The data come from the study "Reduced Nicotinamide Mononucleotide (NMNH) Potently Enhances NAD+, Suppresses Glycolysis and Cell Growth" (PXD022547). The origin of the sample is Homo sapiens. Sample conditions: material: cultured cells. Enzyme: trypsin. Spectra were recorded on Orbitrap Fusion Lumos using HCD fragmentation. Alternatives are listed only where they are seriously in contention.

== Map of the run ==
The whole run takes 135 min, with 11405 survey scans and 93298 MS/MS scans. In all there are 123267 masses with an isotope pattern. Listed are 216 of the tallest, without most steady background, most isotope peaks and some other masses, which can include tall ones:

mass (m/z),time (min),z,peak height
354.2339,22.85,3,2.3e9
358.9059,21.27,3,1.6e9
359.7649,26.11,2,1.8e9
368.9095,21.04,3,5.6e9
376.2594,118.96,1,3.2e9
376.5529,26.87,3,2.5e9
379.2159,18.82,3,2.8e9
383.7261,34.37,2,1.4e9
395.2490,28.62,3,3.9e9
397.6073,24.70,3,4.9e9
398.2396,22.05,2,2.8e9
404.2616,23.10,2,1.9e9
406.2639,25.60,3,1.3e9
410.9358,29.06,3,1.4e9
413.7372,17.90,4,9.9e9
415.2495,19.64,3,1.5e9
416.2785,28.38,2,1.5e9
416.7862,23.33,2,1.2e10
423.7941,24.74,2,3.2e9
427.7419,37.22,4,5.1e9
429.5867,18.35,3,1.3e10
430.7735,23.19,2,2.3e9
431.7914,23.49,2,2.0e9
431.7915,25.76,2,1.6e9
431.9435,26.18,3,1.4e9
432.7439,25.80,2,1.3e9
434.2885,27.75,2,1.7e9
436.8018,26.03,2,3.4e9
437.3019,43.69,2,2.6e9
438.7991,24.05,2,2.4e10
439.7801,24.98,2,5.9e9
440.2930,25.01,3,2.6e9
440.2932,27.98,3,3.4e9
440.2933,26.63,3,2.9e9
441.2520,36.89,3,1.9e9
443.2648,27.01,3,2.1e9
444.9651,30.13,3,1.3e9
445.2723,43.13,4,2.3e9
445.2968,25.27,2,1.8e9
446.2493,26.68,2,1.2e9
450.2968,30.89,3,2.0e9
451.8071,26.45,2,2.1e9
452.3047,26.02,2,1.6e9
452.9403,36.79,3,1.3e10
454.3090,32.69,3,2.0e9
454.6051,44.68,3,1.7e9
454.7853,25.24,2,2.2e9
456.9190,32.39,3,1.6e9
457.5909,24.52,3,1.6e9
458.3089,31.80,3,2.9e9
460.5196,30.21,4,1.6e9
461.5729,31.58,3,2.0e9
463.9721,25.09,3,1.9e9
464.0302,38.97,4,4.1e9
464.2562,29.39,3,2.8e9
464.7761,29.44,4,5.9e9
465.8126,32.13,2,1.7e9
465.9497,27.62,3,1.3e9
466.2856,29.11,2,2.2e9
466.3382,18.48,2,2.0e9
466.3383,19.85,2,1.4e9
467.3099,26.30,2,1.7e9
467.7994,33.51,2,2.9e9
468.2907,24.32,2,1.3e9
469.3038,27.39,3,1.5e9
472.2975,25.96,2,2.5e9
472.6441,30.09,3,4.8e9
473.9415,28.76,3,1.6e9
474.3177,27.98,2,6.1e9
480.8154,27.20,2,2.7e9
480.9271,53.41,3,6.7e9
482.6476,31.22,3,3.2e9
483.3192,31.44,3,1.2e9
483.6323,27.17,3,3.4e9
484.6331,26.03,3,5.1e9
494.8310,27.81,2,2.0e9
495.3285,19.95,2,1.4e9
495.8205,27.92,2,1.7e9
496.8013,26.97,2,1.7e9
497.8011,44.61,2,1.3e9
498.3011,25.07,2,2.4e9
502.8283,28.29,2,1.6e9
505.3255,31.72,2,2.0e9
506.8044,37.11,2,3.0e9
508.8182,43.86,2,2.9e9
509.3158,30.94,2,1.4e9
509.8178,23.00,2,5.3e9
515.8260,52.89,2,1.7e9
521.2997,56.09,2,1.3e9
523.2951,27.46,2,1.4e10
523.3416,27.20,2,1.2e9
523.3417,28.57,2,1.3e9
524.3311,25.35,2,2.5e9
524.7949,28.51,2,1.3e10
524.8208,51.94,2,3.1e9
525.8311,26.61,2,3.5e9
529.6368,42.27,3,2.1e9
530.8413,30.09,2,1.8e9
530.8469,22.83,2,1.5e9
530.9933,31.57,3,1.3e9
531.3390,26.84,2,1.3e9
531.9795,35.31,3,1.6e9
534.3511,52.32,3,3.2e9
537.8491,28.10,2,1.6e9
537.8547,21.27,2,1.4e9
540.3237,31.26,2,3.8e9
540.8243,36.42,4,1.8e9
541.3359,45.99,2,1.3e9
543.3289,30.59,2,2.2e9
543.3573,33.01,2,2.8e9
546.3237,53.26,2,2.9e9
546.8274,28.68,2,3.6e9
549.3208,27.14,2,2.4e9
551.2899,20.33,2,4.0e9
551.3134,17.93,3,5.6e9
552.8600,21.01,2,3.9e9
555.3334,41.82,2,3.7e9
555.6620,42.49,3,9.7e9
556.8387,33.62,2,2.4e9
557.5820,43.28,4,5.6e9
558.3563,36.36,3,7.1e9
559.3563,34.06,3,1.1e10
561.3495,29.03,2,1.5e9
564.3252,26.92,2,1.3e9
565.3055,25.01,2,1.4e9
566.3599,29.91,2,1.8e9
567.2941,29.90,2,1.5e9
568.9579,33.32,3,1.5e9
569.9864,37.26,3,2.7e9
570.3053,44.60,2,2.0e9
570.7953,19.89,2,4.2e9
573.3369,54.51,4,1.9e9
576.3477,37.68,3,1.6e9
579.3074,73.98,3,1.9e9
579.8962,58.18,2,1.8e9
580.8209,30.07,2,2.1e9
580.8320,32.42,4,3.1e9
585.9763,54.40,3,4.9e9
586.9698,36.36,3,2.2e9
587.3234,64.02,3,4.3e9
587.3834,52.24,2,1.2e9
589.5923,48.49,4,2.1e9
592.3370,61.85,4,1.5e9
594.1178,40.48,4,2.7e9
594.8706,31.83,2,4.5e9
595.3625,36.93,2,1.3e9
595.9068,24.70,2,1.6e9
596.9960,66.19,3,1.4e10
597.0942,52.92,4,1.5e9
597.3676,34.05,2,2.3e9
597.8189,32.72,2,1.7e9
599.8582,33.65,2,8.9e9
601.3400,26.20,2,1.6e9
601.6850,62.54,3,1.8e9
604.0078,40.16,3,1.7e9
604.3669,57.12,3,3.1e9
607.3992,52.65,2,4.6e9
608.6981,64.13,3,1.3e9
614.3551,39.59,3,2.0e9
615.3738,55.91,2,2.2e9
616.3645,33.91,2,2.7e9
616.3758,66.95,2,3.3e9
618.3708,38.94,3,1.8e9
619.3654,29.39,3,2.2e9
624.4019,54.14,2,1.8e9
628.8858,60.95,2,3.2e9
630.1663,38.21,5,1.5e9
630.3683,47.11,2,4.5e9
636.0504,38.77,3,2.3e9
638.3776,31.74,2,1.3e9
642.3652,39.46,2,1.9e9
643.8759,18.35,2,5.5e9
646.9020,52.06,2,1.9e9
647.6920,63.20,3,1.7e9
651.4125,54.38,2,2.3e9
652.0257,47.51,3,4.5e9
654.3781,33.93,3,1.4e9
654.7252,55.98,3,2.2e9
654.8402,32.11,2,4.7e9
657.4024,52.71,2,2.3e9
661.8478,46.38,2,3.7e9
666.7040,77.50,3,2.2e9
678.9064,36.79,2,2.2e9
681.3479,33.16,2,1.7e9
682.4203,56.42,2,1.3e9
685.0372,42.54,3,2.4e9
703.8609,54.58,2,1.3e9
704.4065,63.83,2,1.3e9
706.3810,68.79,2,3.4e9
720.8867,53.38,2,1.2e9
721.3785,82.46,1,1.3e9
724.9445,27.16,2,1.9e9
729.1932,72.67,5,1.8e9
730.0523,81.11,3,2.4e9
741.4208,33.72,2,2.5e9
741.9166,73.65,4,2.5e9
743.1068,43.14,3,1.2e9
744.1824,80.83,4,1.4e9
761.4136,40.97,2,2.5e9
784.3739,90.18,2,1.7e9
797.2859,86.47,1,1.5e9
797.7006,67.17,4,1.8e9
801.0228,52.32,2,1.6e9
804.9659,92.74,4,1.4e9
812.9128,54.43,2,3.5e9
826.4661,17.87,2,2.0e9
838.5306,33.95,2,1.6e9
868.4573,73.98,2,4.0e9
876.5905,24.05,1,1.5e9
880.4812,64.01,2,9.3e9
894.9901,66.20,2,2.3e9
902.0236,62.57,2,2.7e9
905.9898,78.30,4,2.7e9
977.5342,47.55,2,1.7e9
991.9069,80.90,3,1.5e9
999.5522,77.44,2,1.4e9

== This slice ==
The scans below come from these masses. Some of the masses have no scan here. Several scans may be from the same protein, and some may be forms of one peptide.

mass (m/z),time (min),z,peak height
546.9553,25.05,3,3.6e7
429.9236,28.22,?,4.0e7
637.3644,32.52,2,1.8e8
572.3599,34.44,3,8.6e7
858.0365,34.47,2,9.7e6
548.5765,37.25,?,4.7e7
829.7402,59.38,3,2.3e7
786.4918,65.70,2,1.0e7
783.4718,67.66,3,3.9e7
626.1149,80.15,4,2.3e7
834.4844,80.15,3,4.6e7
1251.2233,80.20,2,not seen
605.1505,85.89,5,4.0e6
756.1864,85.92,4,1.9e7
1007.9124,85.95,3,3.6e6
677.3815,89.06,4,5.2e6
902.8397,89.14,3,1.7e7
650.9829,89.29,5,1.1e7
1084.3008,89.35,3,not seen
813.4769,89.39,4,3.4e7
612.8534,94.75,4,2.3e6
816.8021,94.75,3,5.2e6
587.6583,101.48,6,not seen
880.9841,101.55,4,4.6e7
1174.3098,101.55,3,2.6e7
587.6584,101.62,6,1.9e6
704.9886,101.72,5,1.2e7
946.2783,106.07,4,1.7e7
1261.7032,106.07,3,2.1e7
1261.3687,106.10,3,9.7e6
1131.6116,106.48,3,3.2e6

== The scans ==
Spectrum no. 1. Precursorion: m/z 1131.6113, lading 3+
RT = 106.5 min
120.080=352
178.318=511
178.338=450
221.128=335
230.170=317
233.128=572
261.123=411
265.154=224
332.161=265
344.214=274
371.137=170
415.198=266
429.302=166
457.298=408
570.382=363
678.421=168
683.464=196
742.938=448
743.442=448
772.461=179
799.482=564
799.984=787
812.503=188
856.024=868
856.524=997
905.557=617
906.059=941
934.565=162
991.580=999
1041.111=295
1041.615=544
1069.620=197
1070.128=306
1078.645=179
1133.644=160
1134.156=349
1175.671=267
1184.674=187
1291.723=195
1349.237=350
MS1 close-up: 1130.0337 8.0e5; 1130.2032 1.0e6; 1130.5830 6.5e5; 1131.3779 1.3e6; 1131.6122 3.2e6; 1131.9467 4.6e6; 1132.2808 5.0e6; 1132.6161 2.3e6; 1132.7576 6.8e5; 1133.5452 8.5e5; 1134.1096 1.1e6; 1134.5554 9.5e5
Putative peptide: [+229.1629]-NIILEEGK[+229.1629]EILVGDVGQTVDDPYATFV 99%
Marked peaks: 120.08 (immonium F); 230.17 (cleaved tag); 233.13 (int(PY-CO)); 261.12 (int(PY)); 265.15 (y2); 332.16 (int(PYA)); 344.21 (b1); 429.30 (a2); 457.30 (b2); 570.38 (b3); 678.42 (b8^2); 683.46 (b4); 742.94 (b9^2); 743.44 (b9^2 iso1); 799.48 (b10^2); 799.98 (b10^2 iso1); 812.50 (b5); 856.02 (b11^2); 856.52 (b11^2 iso1); 905.56 (b12^2); 906.06 (b12^2 iso1); 991.58 (b14^2); 1041.11 (b15^2); 1041.62 (b15^2 iso1); 1069.62 (b16^2); 1070.13 (b16^2 iso1); 1133.64 (b17^2); 1134.16 (b17^2 iso1); 1175.67 (b18-NH3^2)

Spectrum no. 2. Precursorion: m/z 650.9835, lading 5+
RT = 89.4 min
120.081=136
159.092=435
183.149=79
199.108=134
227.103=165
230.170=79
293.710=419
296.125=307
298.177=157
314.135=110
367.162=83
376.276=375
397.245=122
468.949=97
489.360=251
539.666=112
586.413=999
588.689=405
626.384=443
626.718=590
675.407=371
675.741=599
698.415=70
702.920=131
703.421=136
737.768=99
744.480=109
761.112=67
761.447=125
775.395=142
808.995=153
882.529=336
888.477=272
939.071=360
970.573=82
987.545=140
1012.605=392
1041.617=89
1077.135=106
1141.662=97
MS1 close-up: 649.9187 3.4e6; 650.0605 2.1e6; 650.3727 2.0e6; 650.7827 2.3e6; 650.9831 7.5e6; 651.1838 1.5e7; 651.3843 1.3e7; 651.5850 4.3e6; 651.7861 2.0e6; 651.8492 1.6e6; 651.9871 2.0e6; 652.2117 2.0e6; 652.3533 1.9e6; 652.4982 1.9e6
Putative peptide: [+229.1629]-ESK[+229.1629]K[+229.1629]EDLVFIFWAPESAPLK[+229.1629] 99%
Marked peaks: 120.08 (immonium F); 159.09 (immonium W); 199.11 (int(PE-CO)); 227.10 (int(PE)); 230.17 (cleaved tag); 293.71 (y3^2); 296.13 (int(PES-H2O)); 314.14 (int(PES)); 376.28 (y1); 468.95 (b6^3); 489.36 (y2); 539.67 (b8^3); 586.41 (y3); 588.69 (b9^3); 626.38 (b10^3); 626.72 (b10^3 iso1); 675.41 (b11^3); 675.74 (b11^3 iso1); 702.92 (b6^2); 703.42 (b6^2 iso1); 744.48 (y5); 761.11 (b13^3); 761.45 (b13^3 iso1); 809.00 (b8^2); 882.53 (b9^2); 939.07 (b10^2); 970.57 (y7); 1012.61 (b11^2); 1041.62 (y8)

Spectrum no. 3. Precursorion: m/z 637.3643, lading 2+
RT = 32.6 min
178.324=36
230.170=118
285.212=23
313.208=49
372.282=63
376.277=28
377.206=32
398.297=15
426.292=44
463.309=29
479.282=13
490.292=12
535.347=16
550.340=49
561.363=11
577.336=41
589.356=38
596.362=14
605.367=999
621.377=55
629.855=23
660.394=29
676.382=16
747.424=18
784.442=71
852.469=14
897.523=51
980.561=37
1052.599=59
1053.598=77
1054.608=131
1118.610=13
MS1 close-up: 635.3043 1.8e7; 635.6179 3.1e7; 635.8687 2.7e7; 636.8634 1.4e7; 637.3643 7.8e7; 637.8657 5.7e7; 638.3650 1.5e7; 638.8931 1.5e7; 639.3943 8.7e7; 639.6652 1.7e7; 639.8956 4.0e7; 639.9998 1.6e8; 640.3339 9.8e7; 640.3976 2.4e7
Putative peptide: [+229.1629]-M[+15.9949]IYASSK[+229.1629] 90%
Marked peaks: 230.17 (cleaved tag); 376.28 (y1); 377.21 (b1); 426.29 (b2-CH4SO); 463.31 (y2); 490.29 (b2); 550.34 (y3); 589.36 (b3-CH4SO); 605.37 (precursor-CH4SO^2); 621.38 (y4); 660.39 (b4-CH4SO); 747.42 (b5-CH4SO); 784.44 (y5); 897.52 (y6)

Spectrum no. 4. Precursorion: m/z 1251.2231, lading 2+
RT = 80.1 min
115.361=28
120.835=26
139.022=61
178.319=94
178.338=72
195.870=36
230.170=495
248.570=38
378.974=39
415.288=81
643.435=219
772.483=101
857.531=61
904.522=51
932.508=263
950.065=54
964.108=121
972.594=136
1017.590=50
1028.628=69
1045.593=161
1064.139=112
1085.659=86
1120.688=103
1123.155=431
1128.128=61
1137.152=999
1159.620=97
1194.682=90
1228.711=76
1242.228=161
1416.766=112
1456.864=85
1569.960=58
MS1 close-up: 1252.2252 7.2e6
Putative peptide: C[+57.0215]TLAEK[+229.1629]LGGSAVISLEGK[+229.1629]PL 99%
Marked peaks: 230.17 (cleaved tag); 415.29 (int(GK[+229.1629])); 643.44 (y4); 772.48 (y5); 932.51 (b6); 964.11 (y15^2); 972.59 (y7); 1028.63 (y16^2); 1045.59 (b7); 1064.14 (y17^2); 1120.69 (y18^2); 1137.15 (b18^2); 1159.62 (b9); 1242.23 (precursor-H2O^2); 1416.77 (b12); 1456.86 (y13); 1569.96 (y14)

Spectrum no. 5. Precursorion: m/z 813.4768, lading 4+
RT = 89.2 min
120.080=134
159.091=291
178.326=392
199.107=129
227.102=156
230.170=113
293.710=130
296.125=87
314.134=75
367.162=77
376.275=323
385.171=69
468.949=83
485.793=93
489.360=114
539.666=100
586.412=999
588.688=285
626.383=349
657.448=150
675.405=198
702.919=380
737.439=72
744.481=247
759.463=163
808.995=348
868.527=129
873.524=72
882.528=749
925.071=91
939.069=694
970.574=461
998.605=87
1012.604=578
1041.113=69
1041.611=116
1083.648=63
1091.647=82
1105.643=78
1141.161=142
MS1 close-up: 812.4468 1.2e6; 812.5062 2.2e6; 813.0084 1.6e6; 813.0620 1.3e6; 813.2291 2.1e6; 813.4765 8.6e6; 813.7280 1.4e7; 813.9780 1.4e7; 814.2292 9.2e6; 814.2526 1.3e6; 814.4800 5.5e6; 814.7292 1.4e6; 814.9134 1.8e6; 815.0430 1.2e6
Same neutral mass as scan 2, at another charge and at about the same time. The peaks in common include scan 2's b11^3, y1, y2, y3, y3^2, y5, y7 and y8.
Putative peptide: [+229.1629]-ESK[+229.1629]K[+229.1629]EDLVFIFWAPESAPLK[+229.1629] 99%
Marked peaks: 120.08 (immonium F); 159.09 (immonium W); 199.11 (int(PE-CO)); 227.10 (int(PE)); 230.17 (cleaved tag); 293.71 (y3^2); 296.13 (int(PES-H2O)); 314.13 (int(PES)); 376.28 (y1); 385.17 (int(APES)); 468.95 (b6^3); 485.79 (y7^2); 489.36 (y2); 539.67 (b8^3); 586.41 (y3); 588.69 (b9^3); 626.38 (b10^3); 657.45 (y4); 675.41 (b11^3); 702.92 (b6^2); 737.44 (b12^3); 744.48 (y5); 759.46 (b7^2); 809.00 (b8^2); 873.52 (y6); 882.53 (b9^2); 939.07 (b10^2); 970.57 (y7); 1012.60 (b11^2); 1041.61 (y8); 1105.64 (b12^2); 1141.16 (b13^2)

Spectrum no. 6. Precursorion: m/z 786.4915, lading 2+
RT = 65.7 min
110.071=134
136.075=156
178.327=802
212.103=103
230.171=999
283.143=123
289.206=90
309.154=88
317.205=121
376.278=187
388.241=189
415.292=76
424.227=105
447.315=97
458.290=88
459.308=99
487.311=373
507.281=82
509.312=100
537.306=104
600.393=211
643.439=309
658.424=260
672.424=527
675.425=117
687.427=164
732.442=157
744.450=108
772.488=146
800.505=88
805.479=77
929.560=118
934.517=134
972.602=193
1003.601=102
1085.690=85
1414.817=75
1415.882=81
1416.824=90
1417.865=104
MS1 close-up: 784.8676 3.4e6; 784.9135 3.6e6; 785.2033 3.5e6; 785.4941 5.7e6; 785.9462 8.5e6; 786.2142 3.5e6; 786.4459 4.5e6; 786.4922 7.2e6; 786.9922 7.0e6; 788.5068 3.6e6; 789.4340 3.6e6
Compared with scan 4, this peptide measures about 929.46 Da lighter. Shared peaks include scan 4's y4, y5 and y7. Moved by the same mass, divided by the ion's charge: scan 4's b12 to 487.31 (b3 here), b18^2 to 672.42 (b9^2 here).
Putative peptide: [+229.1629]-SAVISLEGK[+229.1629]PL 99%
Marked peaks: 230.17 (cleaved tag); 289.21 (a1); 317.21 (b1); 388.24 (b2); 459.31 (a3); 487.31 (b3); 600.39 (b4); 643.44 (y4); 672.42 (b9^2); 687.43 (b5); 772.49 (y5); 800.51 (b6); 929.56 (b7); 972.60 (y7); 1085.69 (y8)

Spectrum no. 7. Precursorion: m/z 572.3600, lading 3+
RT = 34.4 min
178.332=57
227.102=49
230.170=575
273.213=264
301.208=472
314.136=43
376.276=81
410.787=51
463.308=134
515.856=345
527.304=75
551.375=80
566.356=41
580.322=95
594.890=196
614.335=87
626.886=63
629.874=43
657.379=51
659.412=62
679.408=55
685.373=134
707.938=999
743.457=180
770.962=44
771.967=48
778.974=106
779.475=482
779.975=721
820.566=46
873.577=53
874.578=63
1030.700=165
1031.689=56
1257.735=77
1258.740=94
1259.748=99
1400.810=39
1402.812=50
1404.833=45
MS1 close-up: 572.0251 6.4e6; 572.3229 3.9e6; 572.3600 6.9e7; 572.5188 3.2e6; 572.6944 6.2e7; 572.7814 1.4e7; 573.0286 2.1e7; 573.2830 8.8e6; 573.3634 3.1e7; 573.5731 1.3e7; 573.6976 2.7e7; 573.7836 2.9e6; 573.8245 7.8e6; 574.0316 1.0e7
Putative peptide: [+229.1629]-APESAPLK[+229.1629]SK[+229.1629] 99%
Marked peaks: 227.10 (int(PE)); 230.17 (cleaved tag); 273.21 (a1); 301.21 (b1); 314.14 (int(PES)); 376.28 (y1); 410.79 (y3^2); 463.31 (y2); 515.86 (y5^2); 527.30 (b3); 551.38 (y6^2); 566.36 (precursor-H2O^3); 594.89 (y7^2); 614.34 (b4); 626.89 (b8^2); 657.38 (a5); 659.41 (y8^2); 685.37 (b5); 707.94 (y9^2); 820.57 (y3); 1030.70 (y5)

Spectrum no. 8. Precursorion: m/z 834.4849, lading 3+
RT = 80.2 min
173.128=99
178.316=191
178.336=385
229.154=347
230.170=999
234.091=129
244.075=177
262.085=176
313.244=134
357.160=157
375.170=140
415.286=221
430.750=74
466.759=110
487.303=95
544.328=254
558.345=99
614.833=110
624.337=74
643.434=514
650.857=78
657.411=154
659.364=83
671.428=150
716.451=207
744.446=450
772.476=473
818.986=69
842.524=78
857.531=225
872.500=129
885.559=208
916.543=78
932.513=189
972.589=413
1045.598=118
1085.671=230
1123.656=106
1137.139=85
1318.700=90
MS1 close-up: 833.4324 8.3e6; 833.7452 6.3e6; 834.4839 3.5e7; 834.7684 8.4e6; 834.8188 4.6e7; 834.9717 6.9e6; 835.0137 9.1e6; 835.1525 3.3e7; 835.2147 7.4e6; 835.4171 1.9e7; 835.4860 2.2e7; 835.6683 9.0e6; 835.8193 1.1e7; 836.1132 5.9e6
The same neutral mass as scan 4, at another charge and at about the same time. Shared peaks include that scan's b6, b7, b18^2, y4, y5 and y7.
Putative peptide: C[+57.0215]TLAEK[+229.1629]LGGSAVISLEGK[+229.1629]PL 99%
Marked peaks: 229.15 (y2); 230.17 (cleaved tag); 234.09 (a2); 244.08 (b2-H2O); 262.09 (b2); 357.16 (b3-H2O); 375.17 (b3); 415.29 (int(GK[+229.1629])); 466.76 (b6^2); 544.33 (int(EGK[+229.1629])); 558.35 (int(AEK[+229.1629])); 614.83 (b10-H2O^2); 643.43 (y4); 657.41 (int(EK[+229.1629]LG)); 659.36 (b11^2); 671.43 (int(LAEK[+229.1629])); 772.48 (y5); 885.56 (y6); 932.51 (b6); 972.59 (y7); 1045.60 (b7); 1085.67 (y8); 1137.14 (b18^2)

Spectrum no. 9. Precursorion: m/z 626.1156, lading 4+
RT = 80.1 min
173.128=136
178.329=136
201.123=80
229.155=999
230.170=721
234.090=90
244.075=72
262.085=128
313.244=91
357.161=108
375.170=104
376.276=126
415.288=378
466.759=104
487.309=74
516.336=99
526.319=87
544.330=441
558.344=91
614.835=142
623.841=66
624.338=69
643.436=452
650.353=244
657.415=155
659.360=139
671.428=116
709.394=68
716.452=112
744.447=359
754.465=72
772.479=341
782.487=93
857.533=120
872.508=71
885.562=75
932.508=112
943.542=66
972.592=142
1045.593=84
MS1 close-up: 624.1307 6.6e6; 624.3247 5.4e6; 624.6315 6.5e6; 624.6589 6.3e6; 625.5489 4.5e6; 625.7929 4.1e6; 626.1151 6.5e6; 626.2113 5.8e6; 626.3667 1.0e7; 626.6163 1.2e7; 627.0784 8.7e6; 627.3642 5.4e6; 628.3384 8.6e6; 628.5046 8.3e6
Same neutral mass as scan 8, at another charge and at about the same time. Recurring here: that scan's b6^2, b7, b11^2, y2, y4, y5, y6 and y7.
Putative peptide: C[+57.0215]TLAEK[+229.1629]LGGSAVISLEGK[+229.1629]PL 99%
Marked peaks: 173.13 (int(IS-CO)); 201.12 (int(IS)); 229.16 (y2); 230.17 (cleaved tag); 234.09 (a2); 244.08 (b2-H2O); 262.09 (b2); 357.16 (b3-H2O); 375.17 (b3); 415.29 (int(GK[+229.1629])); 466.76 (b6^2); 487.31 (int(EK[+229.1629])); 526.32 (int(EGK[+229.1629]-H2O)); 544.33 (int(EGK[+229.1629])); 558.34 (int(AEK[+229.1629])); 614.84 (b10-H2O^2); 623.84 (b10^2); 624.34 (b10^2 iso1); 643.44 (y4); 650.35 (b11-H2O^2); 657.42 (int(EK[+229.1629]LG)); 659.36 (b11^2); 671.43 (int(LAEK[+229.1629])); 754.47 (y5-H2O); 772.48 (y5); 885.56 (y6); 932.51 (b6); 972.59 (y7); 1045.59 (b7)

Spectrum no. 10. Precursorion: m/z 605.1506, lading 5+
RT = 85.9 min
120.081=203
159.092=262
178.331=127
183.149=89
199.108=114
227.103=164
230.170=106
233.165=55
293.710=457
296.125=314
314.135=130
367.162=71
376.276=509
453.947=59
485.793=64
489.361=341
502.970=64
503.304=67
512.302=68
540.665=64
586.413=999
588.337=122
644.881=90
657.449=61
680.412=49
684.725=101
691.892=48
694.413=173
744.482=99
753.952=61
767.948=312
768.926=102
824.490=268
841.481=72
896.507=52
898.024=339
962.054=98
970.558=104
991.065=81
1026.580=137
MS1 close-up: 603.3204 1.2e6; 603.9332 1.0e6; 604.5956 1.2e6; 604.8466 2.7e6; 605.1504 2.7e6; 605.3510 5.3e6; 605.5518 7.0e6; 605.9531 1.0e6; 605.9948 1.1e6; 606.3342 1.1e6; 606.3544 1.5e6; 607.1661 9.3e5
Relative to scan 5, the neutral mass is about 229.16 Da lighter. The peaks in common include scan 5's y1, y2, y3, y3^2, y4, y5 and y7^2. Moved by the same mass, divided by the ion's charge: that scan's b6^2 to 588.34, b7^2 to 644.88, b8^2 to 694.41, b9^2 to 767.95, b9^3 to 512.30.
Putative peptide: ESK[+229.1629]K[+229.1629]EDLVFIFWAPESAPLK[+229.1629] 99%
Marked peaks: 120.08 (immonium F); 159.09 (immonium W); 199.11 (int(PE-CO)); 227.10 (int(PE)); 230.17 (cleaved tag); 293.71 (y3^2); 296.13 (int(PES-H2O)); 314.14 (int(PES)); 376.28 (y1); 485.79 (y7^2); 489.36 (y2); 512.30 (b9^3); 586.41 (y3); 588.34 (b6^2); 644.88 (b7^2); 657.45 (y4); 684.73 (b13^3); 694.41 (b8^2); 744.48 (y5); 767.95 (b9^2); 824.49 (b10^2); 898.02 (b11^2); 991.07 (b12^2); 1026.58 (b13^2)

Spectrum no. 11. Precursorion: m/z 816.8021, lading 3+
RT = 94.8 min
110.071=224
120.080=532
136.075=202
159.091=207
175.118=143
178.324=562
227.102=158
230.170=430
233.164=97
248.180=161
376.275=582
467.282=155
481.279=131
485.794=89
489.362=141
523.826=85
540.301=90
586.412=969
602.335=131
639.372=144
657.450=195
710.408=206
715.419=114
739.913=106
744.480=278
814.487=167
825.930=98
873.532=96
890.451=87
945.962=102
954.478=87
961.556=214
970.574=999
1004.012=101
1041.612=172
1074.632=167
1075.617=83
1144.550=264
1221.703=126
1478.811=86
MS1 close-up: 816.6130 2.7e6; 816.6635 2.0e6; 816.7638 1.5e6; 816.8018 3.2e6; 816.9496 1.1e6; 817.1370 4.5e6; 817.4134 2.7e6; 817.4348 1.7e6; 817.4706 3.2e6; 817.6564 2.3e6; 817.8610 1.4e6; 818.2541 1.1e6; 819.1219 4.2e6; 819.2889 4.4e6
Compared with scan 10, this peptide measures about 573.33 Da lighter. Shared peaks include that scan's y1, y2, y3, y4, y5 and y7^2. Moved by the same mass, divided by the ion's charge: scan 10's b9^2 to 481.28 (b6^2 here), b13^2 to 739.91 (b10^2 here).
Putative peptide: K[+229.1629]EDLVFIFWAPESAPLK[+229.1629] 80%; or [+229.1629]-KEDLVFIFWAPESAPLK[+229.1629] 20%
Marked peaks for the first candidate: 120.08 (immonium F); 159.09 (immonium W); 227.10 (int(PE)); 230.17 (cleaved tag); 376.28 (y1); 481.28 (b6^2); 485.79 (y7^2); 489.36 (y2); 586.41 (y3); 602.34 (b3); 657.45 (y4); 715.42 (b4); 739.91 (b10^2); 744.48 (y5); 814.49 (b5); 873.53 (y6); 961.56 (b6); 970.57 (y7); 1041.61 (y8); 1074.63 (b7); 1221.70 (b8); 1478.81 (b10)

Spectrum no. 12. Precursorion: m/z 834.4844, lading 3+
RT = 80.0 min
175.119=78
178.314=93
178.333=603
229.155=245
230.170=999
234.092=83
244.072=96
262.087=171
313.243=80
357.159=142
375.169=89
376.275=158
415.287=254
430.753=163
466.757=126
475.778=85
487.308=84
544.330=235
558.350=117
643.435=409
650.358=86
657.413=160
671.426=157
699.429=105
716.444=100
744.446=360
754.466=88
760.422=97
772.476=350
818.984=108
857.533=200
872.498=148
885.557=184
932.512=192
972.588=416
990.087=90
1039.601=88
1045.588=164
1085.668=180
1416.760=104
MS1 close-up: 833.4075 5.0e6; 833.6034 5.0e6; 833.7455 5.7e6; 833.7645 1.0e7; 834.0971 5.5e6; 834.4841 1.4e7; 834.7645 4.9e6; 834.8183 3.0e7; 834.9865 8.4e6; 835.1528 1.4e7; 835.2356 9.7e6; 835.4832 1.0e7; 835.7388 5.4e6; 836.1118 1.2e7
Same neutral mass as scan 4, in a different charge state and at about the same time. Shared peaks include scan 4's b6, b7, b12, y4, y5 and y7.
Putative peptide: C[+57.0215]TLAEK[+229.1629]LGGSAVISLEGK[+229.1629]PL 99%
Marked peaks: 229.16 (y2); 230.17 (cleaved tag); 234.09 (a2); 244.07 (b2-H2O); 262.09 (b2); 357.16 (b3-H2O); 375.17 (b3); 415.29 (int(GK[+229.1629])); 466.76 (b6^2); 487.31 (int(EK[+229.1629])); 544.33 (int(EGK[+229.1629])); 643.44 (y4); 650.36 (b11-H2O^2); 657.41 (int(EK[+229.1629]LG)); 671.43 (int(LAEK[+229.1629])); 754.47 (y5-H2O); 772.48 (y5); 885.56 (y6); 932.51 (b6); 972.59 (y7); 1045.59 (b7); 1085.67 (y8); 1416.76 (b12)

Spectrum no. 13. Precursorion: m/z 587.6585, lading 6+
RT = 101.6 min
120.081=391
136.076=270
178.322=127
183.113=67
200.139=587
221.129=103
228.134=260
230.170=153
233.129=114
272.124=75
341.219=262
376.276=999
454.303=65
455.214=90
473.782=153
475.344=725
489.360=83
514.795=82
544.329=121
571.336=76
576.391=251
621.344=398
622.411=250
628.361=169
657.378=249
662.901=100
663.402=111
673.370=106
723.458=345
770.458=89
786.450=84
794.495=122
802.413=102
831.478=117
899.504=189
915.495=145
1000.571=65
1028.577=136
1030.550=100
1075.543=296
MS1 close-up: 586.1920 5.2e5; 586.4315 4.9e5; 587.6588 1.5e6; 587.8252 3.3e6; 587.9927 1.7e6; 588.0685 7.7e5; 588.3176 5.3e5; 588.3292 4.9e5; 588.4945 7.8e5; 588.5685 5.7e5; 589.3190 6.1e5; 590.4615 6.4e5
Putative peptide: NIILEEGK[+229.1629]EILVGDVGQTVDDPYATFVK[+229.1629] 90%
Marked peaks: 120.08 (immonium F); 136.08 (immonium Y); 200.14 (a2); 228.13 (b2); 230.17 (cleaved tag); 272.12 (int(VGD)); 341.22 (b3); 376.28 (y1); 454.30 (b4); 475.34 (y2); 544.33 (int(EGK[+229.1629])); 622.41 (y3); 628.36 (b9^2); 673.37 (int(EEGK[+229.1629])); 723.46 (y4); 794.50 (y5)

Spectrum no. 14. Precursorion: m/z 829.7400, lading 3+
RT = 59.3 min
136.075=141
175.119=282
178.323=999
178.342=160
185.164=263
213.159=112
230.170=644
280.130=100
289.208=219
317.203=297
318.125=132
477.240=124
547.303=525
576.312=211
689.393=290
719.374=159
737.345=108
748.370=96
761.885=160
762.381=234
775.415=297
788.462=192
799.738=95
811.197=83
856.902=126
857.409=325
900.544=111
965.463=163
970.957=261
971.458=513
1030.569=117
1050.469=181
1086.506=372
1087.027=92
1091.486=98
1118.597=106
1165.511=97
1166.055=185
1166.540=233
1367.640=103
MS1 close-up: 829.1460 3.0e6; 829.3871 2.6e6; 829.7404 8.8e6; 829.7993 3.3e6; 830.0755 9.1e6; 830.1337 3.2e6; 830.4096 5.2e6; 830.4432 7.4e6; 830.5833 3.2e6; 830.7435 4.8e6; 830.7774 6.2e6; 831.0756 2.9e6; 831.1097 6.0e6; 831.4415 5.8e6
Putative peptide: [+229.1629]-SPC[+57.0215]YIDK[+229.1629]DC[+57.0215]DLDIVC[+57.0215]R 99%
Marked peaks: 136.08 (immonium Y); 175.12 (y1); 230.17 (cleaved tag); 289.21 (a1); 317.20 (b1); 318.13 (y2-NH3); 547.30 (y4); 719.37 (b8^2); 737.35 (b4); 761.89 (y10^2); 762.38 (y10^2 iso1); 775.42 (y6); 856.90 (b10^2); 965.46 (b6); 970.96 (b12^2); 971.46 (b12^2 iso1); 1050.47 (y8); 1165.51 (y9)

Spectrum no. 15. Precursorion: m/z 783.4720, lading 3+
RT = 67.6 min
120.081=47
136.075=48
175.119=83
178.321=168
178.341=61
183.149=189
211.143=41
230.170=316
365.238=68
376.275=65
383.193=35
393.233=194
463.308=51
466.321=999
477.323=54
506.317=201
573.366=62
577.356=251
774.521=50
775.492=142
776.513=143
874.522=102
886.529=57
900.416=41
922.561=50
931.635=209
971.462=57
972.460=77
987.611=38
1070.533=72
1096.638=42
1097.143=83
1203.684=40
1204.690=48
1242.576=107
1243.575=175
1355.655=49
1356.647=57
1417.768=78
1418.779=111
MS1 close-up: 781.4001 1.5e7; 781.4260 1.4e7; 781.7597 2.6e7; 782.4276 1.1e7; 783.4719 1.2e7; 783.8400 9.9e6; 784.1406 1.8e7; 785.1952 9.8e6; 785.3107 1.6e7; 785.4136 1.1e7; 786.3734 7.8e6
Putative peptide: [+229.1629]-YIAPTVLTDVDPK[+229.1629]TK[+229.1629] 99%
Marked peaks: 136.08 (immonium Y); 230.17 (cleaved tag); 365.24 (a1); 376.28 (y1); 393.23 (b1); 466.32 (y4^2); 477.32 (y2); 506.32 (b2); 573.37 (y6^2); 577.36 (b3); 874.52 (b6); 886.53 (y12^2); 931.64 (y4); 987.61 (b7); 1203.68 (b9); 1204.69 (b9 iso1); 1417.77 (b11); 1418.78 (b11 iso1)

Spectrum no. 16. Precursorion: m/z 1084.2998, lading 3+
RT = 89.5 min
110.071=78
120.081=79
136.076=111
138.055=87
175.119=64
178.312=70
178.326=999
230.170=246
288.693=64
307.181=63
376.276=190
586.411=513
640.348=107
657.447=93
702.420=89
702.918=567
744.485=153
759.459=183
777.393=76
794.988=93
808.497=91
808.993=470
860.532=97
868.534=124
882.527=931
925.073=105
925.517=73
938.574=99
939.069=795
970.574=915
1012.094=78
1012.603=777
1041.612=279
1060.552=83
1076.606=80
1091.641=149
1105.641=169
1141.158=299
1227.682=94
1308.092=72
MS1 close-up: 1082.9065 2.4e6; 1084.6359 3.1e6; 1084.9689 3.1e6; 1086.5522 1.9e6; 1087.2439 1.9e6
Same neutral mass as scan 5, at another charge and at about the same time. Recurring here: scan 5's b12^2, b13^2, y1, y3, y4, y5, y7 and y8.
Putative peptide: [+229.1629]-ESK[+229.1629]K[+229.1629]EDLVFIFWAPESAPLK[+229.1629] 99%
Marked peaks: 120.08 (immonium F); 230.17 (cleaved tag); 376.28 (y1); 586.41 (y3); 657.45 (y4); 702.92 (b6^2); 744.49 (y5); 759.46 (b7^2); 808.99 (b8^2); 882.53 (b9^2); 939.07 (b10^2); 970.57 (y7); 1012.60 (b11^2); 1041.61 (y8); 1105.64 (b12^2); 1141.16 (b13^2); 1227.68 (y9)

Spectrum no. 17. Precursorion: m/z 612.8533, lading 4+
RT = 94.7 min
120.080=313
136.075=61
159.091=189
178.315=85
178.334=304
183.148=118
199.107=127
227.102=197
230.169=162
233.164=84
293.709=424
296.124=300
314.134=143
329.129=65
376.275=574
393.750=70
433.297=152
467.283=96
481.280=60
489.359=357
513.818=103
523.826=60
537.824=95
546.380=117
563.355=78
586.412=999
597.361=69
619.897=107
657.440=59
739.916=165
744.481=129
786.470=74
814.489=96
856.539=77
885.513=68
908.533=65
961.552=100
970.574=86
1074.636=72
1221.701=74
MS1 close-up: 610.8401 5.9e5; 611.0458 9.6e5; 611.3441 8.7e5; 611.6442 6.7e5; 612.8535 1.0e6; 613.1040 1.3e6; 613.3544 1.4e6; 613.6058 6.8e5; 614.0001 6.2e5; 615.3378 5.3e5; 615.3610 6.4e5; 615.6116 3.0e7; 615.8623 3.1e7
Compared with scan 10, the neutral mass is about 573.33 Da lighter. Shared peaks include scan 10's y1, y2, y3, y3^2 and y5. Shifted by that mass, divided by the ion's charge: scan 10's b9^2 to 481.28 (b6^2 here), b10^2 to 537.82 (b7^2 here), b13^2 to 739.92 (b10^2 here).
Putative peptide: [+229.1629]-KEDLVFIFWAPESAPLK[+229.1629] 75%; or K[+229.1629]EDLVFIFWAPESAPLK[+229.1629] 20%
Marked peaks for the first candidate: 120.08 (immonium F); 159.09 (immonium W); 199.11 (int(PE-CO)); 227.10 (int(PE)); 230.17 (cleaved tag); 293.71 (y3^2); 296.12 (int(PES-H2O)); 314.13 (int(PES)); 376.28 (y1); 481.28 (b6^2); 489.36 (y2); 537.82 (b7^2); 586.41 (y3); 739.92 (b10^2); 744.48 (y5); 814.49 (b5); 961.55 (b6); 970.57 (y7); 1074.64 (b7); 1221.70 (b8)

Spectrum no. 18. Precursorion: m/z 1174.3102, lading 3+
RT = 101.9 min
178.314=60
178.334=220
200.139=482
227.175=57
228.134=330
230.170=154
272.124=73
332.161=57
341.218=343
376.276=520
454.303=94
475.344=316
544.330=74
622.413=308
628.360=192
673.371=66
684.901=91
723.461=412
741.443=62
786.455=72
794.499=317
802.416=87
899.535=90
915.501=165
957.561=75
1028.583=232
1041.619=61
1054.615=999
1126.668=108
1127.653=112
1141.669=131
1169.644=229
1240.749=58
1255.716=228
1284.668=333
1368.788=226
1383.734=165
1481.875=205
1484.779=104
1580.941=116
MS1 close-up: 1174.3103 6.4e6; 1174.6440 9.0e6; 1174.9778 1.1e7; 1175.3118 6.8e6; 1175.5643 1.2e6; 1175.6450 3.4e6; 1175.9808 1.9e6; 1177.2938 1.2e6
Same neutral mass as scan 13, at another charge and at about the same time. The peaks in common include that scan's b3, b4, b9^2, y1, y2, y3, y4 and y5.
Putative peptide: NIILEEGK[+229.1629]EILVGDVGQTVDDPYATFVK[+229.1629] 99%
Marked peaks: 200.14 (a2); 227.18 (int(II)); 228.13 (b2); 230.17 (cleaved tag); 272.12 (int(VGD)); 332.16 (int(PYA)); 341.22 (b3); 376.28 (y1); 454.30 (b4); 475.34 (y2); 544.33 (int(EGK[+229.1629])); 622.41 (y3); 628.36 (b9^2); 673.37 (int(EEGK[+229.1629])); 684.90 (b10^2); 723.46 (y4); 741.44 (b11^2); 794.50 (y5); 957.56 (y6); 1054.62 (y7); 1126.67 (b8); 1169.64 (y8); 1255.72 (b9); 1284.67 (y9); 1368.79 (b10); 1383.73 (y10); 1481.88 (b11); 1484.78 (y11); 1580.94 (b12)

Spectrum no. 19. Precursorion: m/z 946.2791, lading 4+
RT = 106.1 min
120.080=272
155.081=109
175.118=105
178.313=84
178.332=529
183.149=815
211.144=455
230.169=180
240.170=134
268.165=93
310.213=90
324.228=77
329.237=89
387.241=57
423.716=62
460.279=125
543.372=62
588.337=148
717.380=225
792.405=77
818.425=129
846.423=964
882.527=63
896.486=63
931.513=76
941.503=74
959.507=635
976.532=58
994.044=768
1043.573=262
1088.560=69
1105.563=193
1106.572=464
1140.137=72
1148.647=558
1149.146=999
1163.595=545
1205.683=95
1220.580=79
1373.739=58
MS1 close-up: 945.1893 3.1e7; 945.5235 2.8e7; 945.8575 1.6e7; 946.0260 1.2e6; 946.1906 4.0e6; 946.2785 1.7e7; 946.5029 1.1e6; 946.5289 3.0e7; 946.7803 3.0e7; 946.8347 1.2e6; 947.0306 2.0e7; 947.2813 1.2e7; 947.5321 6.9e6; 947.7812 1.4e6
Putative peptide: [+229.1629]-VMQEEIFGPILPIVPVK[+229.1629]NVDEAINFINER 99%
Marked peaks: 120.08 (immonium F); 155.08 (int(GP)); 175.12 (y1); 183.15 (int(PI-CO)); 211.14 (int(PI)); 230.17 (cleaved tag); 268.17 (int(GPI)); 310.21 (int(PIV)); 324.23 (int(PIL)); 329.24 (b1); 460.28 (b2); 588.34 (b3); 717.38 (b4); 792.41 (y6); 818.43 (a5); 846.42 (b5); 882.53 (int(PVK[+229.1629]NVD)); 931.51 (a6); 941.50 (b6-H2O); 959.51 (b6); 994.04 (y15^2); 1043.57 (y16^2); 1088.56 (b7-H2O); 1105.56 (y9); 1106.57 (b7); 1140.14 (y18-NH3^2); 1148.65 (y18^2); 1149.15 (y18^2 iso1); 1163.60 (b8); 1220.58 (y10); 1373.74 (b10)

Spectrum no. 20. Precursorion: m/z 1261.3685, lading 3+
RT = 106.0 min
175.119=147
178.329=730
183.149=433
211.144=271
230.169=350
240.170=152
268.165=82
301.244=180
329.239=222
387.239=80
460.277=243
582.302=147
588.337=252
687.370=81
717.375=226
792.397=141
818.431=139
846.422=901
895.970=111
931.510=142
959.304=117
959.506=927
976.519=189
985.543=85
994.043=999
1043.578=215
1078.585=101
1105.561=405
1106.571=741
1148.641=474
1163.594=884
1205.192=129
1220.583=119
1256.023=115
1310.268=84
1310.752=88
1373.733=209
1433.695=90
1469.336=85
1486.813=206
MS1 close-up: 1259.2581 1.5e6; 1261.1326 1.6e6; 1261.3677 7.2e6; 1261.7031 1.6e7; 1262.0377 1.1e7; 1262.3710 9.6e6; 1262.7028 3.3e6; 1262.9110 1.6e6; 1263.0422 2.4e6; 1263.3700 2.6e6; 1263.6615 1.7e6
The same neutral mass as scan 19, in a different charge state and at about the same time. Shared peaks include scan 19's b10, y1, y6, y9, y10, y15^2, y16^2 and y18^2.
Putative peptide: [+229.1629]-VMQEEIFGPILPIVPVK[+229.1629]NVDEAINFINER 99%
Marked peaks: 175.12 (y1); 183.15 (int(PI-CO)); 211.14 (int(PI)); 230.17 (cleaved tag); 268.17 (int(GPI)); 301.24 (a1); 329.24 (b1); 460.28 (b2); 588.34 (b3); 717.38 (b4); 792.40 (y6); 818.43 (a5); 846.42 (b5); 931.51 (a6); 959.51 (b6); 976.52 (y8); 994.04 (y15^2); 1043.58 (y16^2); 1105.56 (y9); 1106.57 (b7); 1148.64 (y18^2); 1163.59 (b8); 1205.19 (y19^2); 1220.58 (y10); 1310.27 (y21^2); 1373.73 (b10); 1433.70 (y12); 1486.81 (b11)

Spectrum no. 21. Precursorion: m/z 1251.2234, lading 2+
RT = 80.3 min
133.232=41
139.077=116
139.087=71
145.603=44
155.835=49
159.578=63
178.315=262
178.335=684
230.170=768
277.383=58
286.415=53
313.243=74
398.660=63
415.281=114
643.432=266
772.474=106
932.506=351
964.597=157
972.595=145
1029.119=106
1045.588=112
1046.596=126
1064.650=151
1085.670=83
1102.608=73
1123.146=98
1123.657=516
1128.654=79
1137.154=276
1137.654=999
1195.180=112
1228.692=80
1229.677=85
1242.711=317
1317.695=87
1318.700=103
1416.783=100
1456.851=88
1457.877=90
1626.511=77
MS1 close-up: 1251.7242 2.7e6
The same precursor as scan 4 and at about the same time. Recurring here: scan 4's b6, b7, b12, b18^2, y4, y5, y7 and y13.
Putative peptide: C[+57.0215]TLAEK[+229.1629]LGGSAVISLEGK[+229.1629]PL 90%
Marked peaks: 230.17 (cleaved tag); 643.43 (y4); 772.47 (y5); 932.51 (b6); 972.60 (y7); 1045.59 (b7); 1046.60 (b7 iso1); 1085.67 (y8); 1102.61 (b8); 1137.15 (b18^2); 1242.71 (precursor-NH3^2); 1317.70 (b11); 1318.70 (b11 iso1); 1416.78 (b12); 1456.85 (y13)

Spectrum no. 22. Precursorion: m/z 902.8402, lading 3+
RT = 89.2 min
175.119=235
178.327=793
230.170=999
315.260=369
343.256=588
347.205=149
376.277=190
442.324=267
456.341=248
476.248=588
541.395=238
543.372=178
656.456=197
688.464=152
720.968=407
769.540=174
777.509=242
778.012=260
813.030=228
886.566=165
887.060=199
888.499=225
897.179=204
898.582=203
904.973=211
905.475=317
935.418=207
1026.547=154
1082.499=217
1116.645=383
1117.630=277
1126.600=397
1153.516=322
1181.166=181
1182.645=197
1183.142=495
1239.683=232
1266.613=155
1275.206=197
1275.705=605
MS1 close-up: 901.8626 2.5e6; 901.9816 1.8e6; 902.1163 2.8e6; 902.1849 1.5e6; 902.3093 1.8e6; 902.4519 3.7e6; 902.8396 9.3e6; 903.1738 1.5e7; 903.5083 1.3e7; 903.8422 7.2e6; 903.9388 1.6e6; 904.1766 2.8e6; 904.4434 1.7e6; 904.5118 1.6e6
Putative peptide: [+229.1629]-ILSLLEGQK[+229.1629]IAFGGETDEATR 99%
Marked peaks: 175.12 (y1); 230.17 (cleaved tag); 315.26 (a1); 343.26 (b1); 347.21 (y3); 456.34 (b2); 476.25 (y4); 543.37 (b3); 656.46 (b4); 720.97 (b9^2); 769.54 (b5); 777.51 (b10^2); 778.01 (b10^2 iso1); 813.03 (b11^2); 886.57 (b12^2); 887.06 (b12^2 iso1); 897.18 (precursor-NH3^3); 898.58 (b6); 904.97 (y15^2); 905.48 (y15^2 iso1); 935.42 (y9); 1153.52 (y11); 1182.65 (y20^2); 1183.14 (y20^2 iso1); 1266.61 (y12)

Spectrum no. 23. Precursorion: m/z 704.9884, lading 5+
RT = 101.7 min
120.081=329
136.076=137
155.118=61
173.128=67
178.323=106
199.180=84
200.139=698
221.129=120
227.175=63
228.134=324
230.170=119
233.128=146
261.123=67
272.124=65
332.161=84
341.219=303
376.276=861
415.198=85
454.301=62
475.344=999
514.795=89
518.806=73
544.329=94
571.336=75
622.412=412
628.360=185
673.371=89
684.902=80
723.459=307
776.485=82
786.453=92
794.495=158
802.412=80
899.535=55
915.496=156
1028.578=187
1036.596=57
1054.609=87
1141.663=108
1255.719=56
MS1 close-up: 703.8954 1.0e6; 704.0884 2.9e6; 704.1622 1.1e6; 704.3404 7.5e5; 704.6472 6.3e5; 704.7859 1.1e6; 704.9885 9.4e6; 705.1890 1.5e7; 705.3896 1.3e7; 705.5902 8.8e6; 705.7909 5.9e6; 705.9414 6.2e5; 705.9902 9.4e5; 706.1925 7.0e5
Same neutral mass as scan 13, at another charge and at about the same time. The peaks in common include scan 13's b3, b4, b9^2, y1, y2, y3, y4 and y5.
Putative peptide: NIILEEGK[+229.1629]EILVGDVGQTVDDPYATFVK[+229.1629] 90%
Marked peaks: 120.08 (immonium F); 136.08 (immonium Y); 199.18 (int(II-CO)); 200.14 (a2); 227.18 (int(II)); 228.13 (b2); 230.17 (cleaved tag); 233.13 (int(PY-CO)); 261.12 (int(PY)); 272.12 (int(VGD)); 332.16 (int(PYA)); 341.22 (b3); 376.28 (y1); 454.30 (b4); 475.34 (y2); 518.81 (y7-H2O^2); 544.33 (int(EGK[+229.1629])); 622.41 (y3); 628.36 (b9^2); 673.37 (int(EEGK[+229.1629])); 684.90 (b10^2); 723.46 (y4); 776.49 (y5-H2O); 794.50 (y5); 1036.60 (y7-H2O); 1054.61 (y7); 1255.72 (b9)

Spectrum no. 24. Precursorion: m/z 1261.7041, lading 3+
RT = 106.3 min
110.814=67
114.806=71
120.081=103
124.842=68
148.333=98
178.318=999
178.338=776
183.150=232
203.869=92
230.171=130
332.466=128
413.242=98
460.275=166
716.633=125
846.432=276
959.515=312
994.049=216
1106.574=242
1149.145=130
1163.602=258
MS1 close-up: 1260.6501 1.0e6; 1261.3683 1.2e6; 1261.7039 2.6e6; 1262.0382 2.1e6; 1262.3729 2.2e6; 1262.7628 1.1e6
Putative peptide: [+229.1629]-VMQEEIFGPILPIVPVK[+229.1629]NVDEAINFINER as its M+1 isotope 60%
Marked peaks: 120.08 (immonium F); 230.17 (cleaved tag); 460.28 (b2); 846.43 (b5); 959.52 (b6); 994.05 (y15^2); 1106.57 (b7); 1163.60 (b8)

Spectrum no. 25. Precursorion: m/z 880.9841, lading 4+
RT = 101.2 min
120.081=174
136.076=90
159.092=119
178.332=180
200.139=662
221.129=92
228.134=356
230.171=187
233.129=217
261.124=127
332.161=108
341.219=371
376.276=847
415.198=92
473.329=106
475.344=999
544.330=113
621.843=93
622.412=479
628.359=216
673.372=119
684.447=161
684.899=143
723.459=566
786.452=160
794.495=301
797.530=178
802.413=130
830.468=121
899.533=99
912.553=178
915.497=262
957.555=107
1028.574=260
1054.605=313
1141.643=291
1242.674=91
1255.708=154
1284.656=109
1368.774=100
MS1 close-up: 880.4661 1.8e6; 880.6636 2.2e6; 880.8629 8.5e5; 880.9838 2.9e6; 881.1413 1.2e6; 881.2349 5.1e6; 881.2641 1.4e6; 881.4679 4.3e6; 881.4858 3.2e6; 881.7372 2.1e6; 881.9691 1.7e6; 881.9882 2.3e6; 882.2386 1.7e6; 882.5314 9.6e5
The same neutral mass as scan 13, in a different charge state and at about the same time. Shared peaks include that scan's b2, b3, b9^2, y1, y2, y3, y4 and y5.
Putative peptide: NIILEEGK[+229.1629]EILVGDVGQTVDDPYATFVK[+229.1629] 90%
Marked peaks: 120.08 (immonium F); 136.08 (immonium Y); 200.14 (a2); 228.13 (b2); 230.17 (cleaved tag); 233.13 (int(PY-CO)); 261.12 (int(PY)); 332.16 (int(PYA)); 341.22 (b3); 376.28 (y1); 475.34 (y2); 544.33 (int(EGK[+229.1629])); 622.41 (y3); 628.36 (b9^2); 673.37 (int(EEGK[+229.1629])); 684.90 (b10^2); 723.46 (y4); 794.50 (y5); 957.56 (y6); 1054.61 (y7); 1255.71 (b9); 1284.66 (y9); 1368.77 (b10)

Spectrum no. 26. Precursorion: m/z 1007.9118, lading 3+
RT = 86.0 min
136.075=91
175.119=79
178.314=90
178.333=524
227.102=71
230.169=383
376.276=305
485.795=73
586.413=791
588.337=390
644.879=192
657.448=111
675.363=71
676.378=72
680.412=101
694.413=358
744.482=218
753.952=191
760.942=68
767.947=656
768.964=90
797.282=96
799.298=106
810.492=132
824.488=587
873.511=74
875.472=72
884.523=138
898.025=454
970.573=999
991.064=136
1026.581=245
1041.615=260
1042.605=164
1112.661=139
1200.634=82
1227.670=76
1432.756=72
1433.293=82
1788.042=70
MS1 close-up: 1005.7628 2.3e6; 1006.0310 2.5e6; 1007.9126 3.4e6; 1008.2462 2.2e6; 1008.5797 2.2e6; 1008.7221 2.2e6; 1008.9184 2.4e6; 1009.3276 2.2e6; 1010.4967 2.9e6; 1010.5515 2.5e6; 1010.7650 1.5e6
The same neutral mass as scan 10, in a different charge state and at about the same time. Shared peaks include scan 10's b11^2, b12^2, b13^2, y1, y3, y4, y5 and y7^2.
Putative peptide: ESK[+229.1629]K[+229.1629]EDLVFIFWAPESAPLK[+229.1629] 99%
Marked peaks: 227.10 (int(PE)); 230.17 (cleaved tag); 376.28 (y1); 485.80 (y7^2); 586.41 (y3); 588.34 (b6^2); 644.88 (b7^2); 657.45 (y4); 694.41 (b8^2); 744.48 (y5); 767.95 (b9^2); 824.49 (b10^2); 898.03 (b11^2); 970.57 (y7); 991.06 (b12^2); 1026.58 (b13^2); 1041.62 (y8)

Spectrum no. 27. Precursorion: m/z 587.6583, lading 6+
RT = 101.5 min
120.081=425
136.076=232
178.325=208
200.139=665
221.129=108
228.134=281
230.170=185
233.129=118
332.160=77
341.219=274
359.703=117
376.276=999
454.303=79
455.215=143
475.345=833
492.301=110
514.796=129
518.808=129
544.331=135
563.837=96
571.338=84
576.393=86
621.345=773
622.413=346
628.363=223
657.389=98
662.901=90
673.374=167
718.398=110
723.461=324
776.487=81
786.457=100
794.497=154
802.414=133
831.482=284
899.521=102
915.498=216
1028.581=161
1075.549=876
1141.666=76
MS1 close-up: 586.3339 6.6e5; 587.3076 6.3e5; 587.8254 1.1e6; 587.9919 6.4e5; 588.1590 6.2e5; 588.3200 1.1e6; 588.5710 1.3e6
The same neutral mass as scan 23, in a different charge state and at about the same time. Recurring here: scan 23's b3, b4, b9^2, y1, y2, y3, y4 and y5.
Putative peptide: NIILEEGK[+229.1629]EILVGDVGQTVDDPYATFVK[+229.1629] 90%
Marked peaks: 120.08 (immonium F); 136.08 (immonium Y); 200.14 (a2); 228.13 (b2); 230.17 (cleaved tag); 332.16 (int(PYA)); 341.22 (b3); 376.28 (y1); 454.30 (b4); 475.35 (y2); 518.81 (y7-H2O^2); 544.33 (int(EGK[+229.1629])); 563.84 (b8^2); 622.41 (y3); 628.36 (b9^2); 673.37 (int(EEGK[+229.1629])); 723.46 (y4); 776.49 (y5-H2O); 794.50 (y5)

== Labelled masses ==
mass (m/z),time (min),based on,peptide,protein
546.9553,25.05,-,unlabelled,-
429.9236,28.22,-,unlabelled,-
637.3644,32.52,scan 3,[+229.1629]-M[+15.9949]IYASSK[+229.1629],CFL1 (or a close relative)
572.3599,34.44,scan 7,[+229.1629]-APESAPLK[+229.1629]SK[+229.1629],CFL1 (or a close relative)
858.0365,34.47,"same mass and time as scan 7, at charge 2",[+229.1629]-APESAPLK[+229.1629]SK[+229.1629],CFL1 (or a close relative)
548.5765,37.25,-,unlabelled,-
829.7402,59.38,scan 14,[+229.1629]-SPC[+57.0215]YIDK[+229.1629]DC[+57.0215]DLDIVC[+57.0215]R,ALDH3A2
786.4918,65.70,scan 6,[+229.1629]-SAVISLEGK[+229.1629]PL,CFL1
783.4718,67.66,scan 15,[+229.1629]-YIAPTVLTDVDPK[+229.1629]TK[+229.1629],ALDH3A2
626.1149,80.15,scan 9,C[+57.0215]TLAEK[+229.1629]LGGSAVISLEGK[+229.1629]PL,CFL1
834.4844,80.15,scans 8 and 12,C[+57.0215]TLAEK[+229.1629]LGGSAVISLEGK[+229.1629]PL,CFL1
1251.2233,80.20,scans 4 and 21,C[+57.0215]TLAEK[+229.1629]LGGSAVISLEGK[+229.1629]PL,CFL1
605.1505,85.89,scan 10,ESK[+229.1629]K[+229.1629]EDLVFIFWAPESAPLK[+229.1629],CFL1 (or a close relative)
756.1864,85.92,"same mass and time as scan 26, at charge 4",ESK[+229.1629]K[+229.1629]EDLVFIFWAPESAPLK[+229.1629],CFL1 (or a close relative)
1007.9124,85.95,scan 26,ESK[+229.1629]K[+229.1629]EDLVFIFWAPESAPLK[+229.1629],CFL1 (or a close relative)
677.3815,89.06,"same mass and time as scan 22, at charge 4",[+229.1629]-ILSLLEGQK[+229.1629]IAFGGETDEATR,ALDH3A2
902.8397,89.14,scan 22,[+229.1629]-ILSLLEGQK[+229.1629]IAFGGETDEATR,ALDH3A2
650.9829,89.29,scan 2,[+229.1629]-ESK[+229.1629]K[+229.1629]EDLVFIFWAPESAPLK[+229.1629],CFL1 (or a close relative)
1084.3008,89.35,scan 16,[+229.1629]-ESK[+229.1629]K[+229.1629]EDLVFIFWAPESAPLK[+229.1629],CFL1 (or a close relative)
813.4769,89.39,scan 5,[+229.1629]-ESK[+229.1629]K[+229.1629]EDLVFIFWAPESAPLK[+229.1629],CFL1 (or a close relative)
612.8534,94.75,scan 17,[+229.1629]-KEDLVFIFWAPESAPLK[+229.1629] (site uncertain),CFL1 (or a close relative)
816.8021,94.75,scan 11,K[+229.1629]EDLVFIFWAPESAPLK[+229.1629] (site uncertain),CFL1 (or a close relative)
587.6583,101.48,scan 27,NIILEEGK[+229.1629]EILVGDVGQTVDDPYATFVK[+229.1629],CFL1
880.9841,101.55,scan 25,NIILEEGK[+229.1629]EILVGDVGQTVDDPYATFVK[+229.1629],CFL1
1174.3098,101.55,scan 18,NIILEEGK[+229.1629]EILVGDVGQTVDDPYATFVK[+229.1629],CFL1
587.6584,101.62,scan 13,NIILEEGK[+229.1629]EILVGDVGQTVDDPYATFVK[+229.1629],CFL1
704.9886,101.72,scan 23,NIILEEGK[+229.1629]EILVGDVGQTVDDPYATFVK[+229.1629],CFL1
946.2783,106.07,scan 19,[+229.1629]-VMQEEIFGPILPIVPVK[+229.1629]NVDEAINFINER,ALDH3A2
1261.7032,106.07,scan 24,[+229.1629]-VMQEEIFGPILPIVPVK[+229.1629]NVDEAINFINER as its M+1 isotope (uncertain),"ALDH3A2, if the peptide is right"
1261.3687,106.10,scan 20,[+229.1629]-VMQEEIFGPILPIVPVK[+229.1629]NVDEAINFINER,ALDH3A2
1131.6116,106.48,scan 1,[+229.1629]-NIILEEGK[+229.1629]EILVGDVGQTVDDPYATFV,CFL1

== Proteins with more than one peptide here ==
- Scans 1, 2, 3, 4, 5, 6, 7, 8, 9, 10, 11, 12, 13, 16, 17, 18, 21, 23, 25, 26 and 27: 8 peptides of Cofilin-1 (CFL1, P23528). These scans cover residues 46-73, 93-121 and 147-166 of its 166 residues. 4 of the peptides could also come from a close relative.
- Scans 14, 15, 19, 20 and 22: 4 peptides of Aldehyde dehydrogenase family 3 member A2 (ALDH3A2, P51648). These scans cover residues 212-227 and 291-355 of its 485 residues. Scan 24 may belong here too.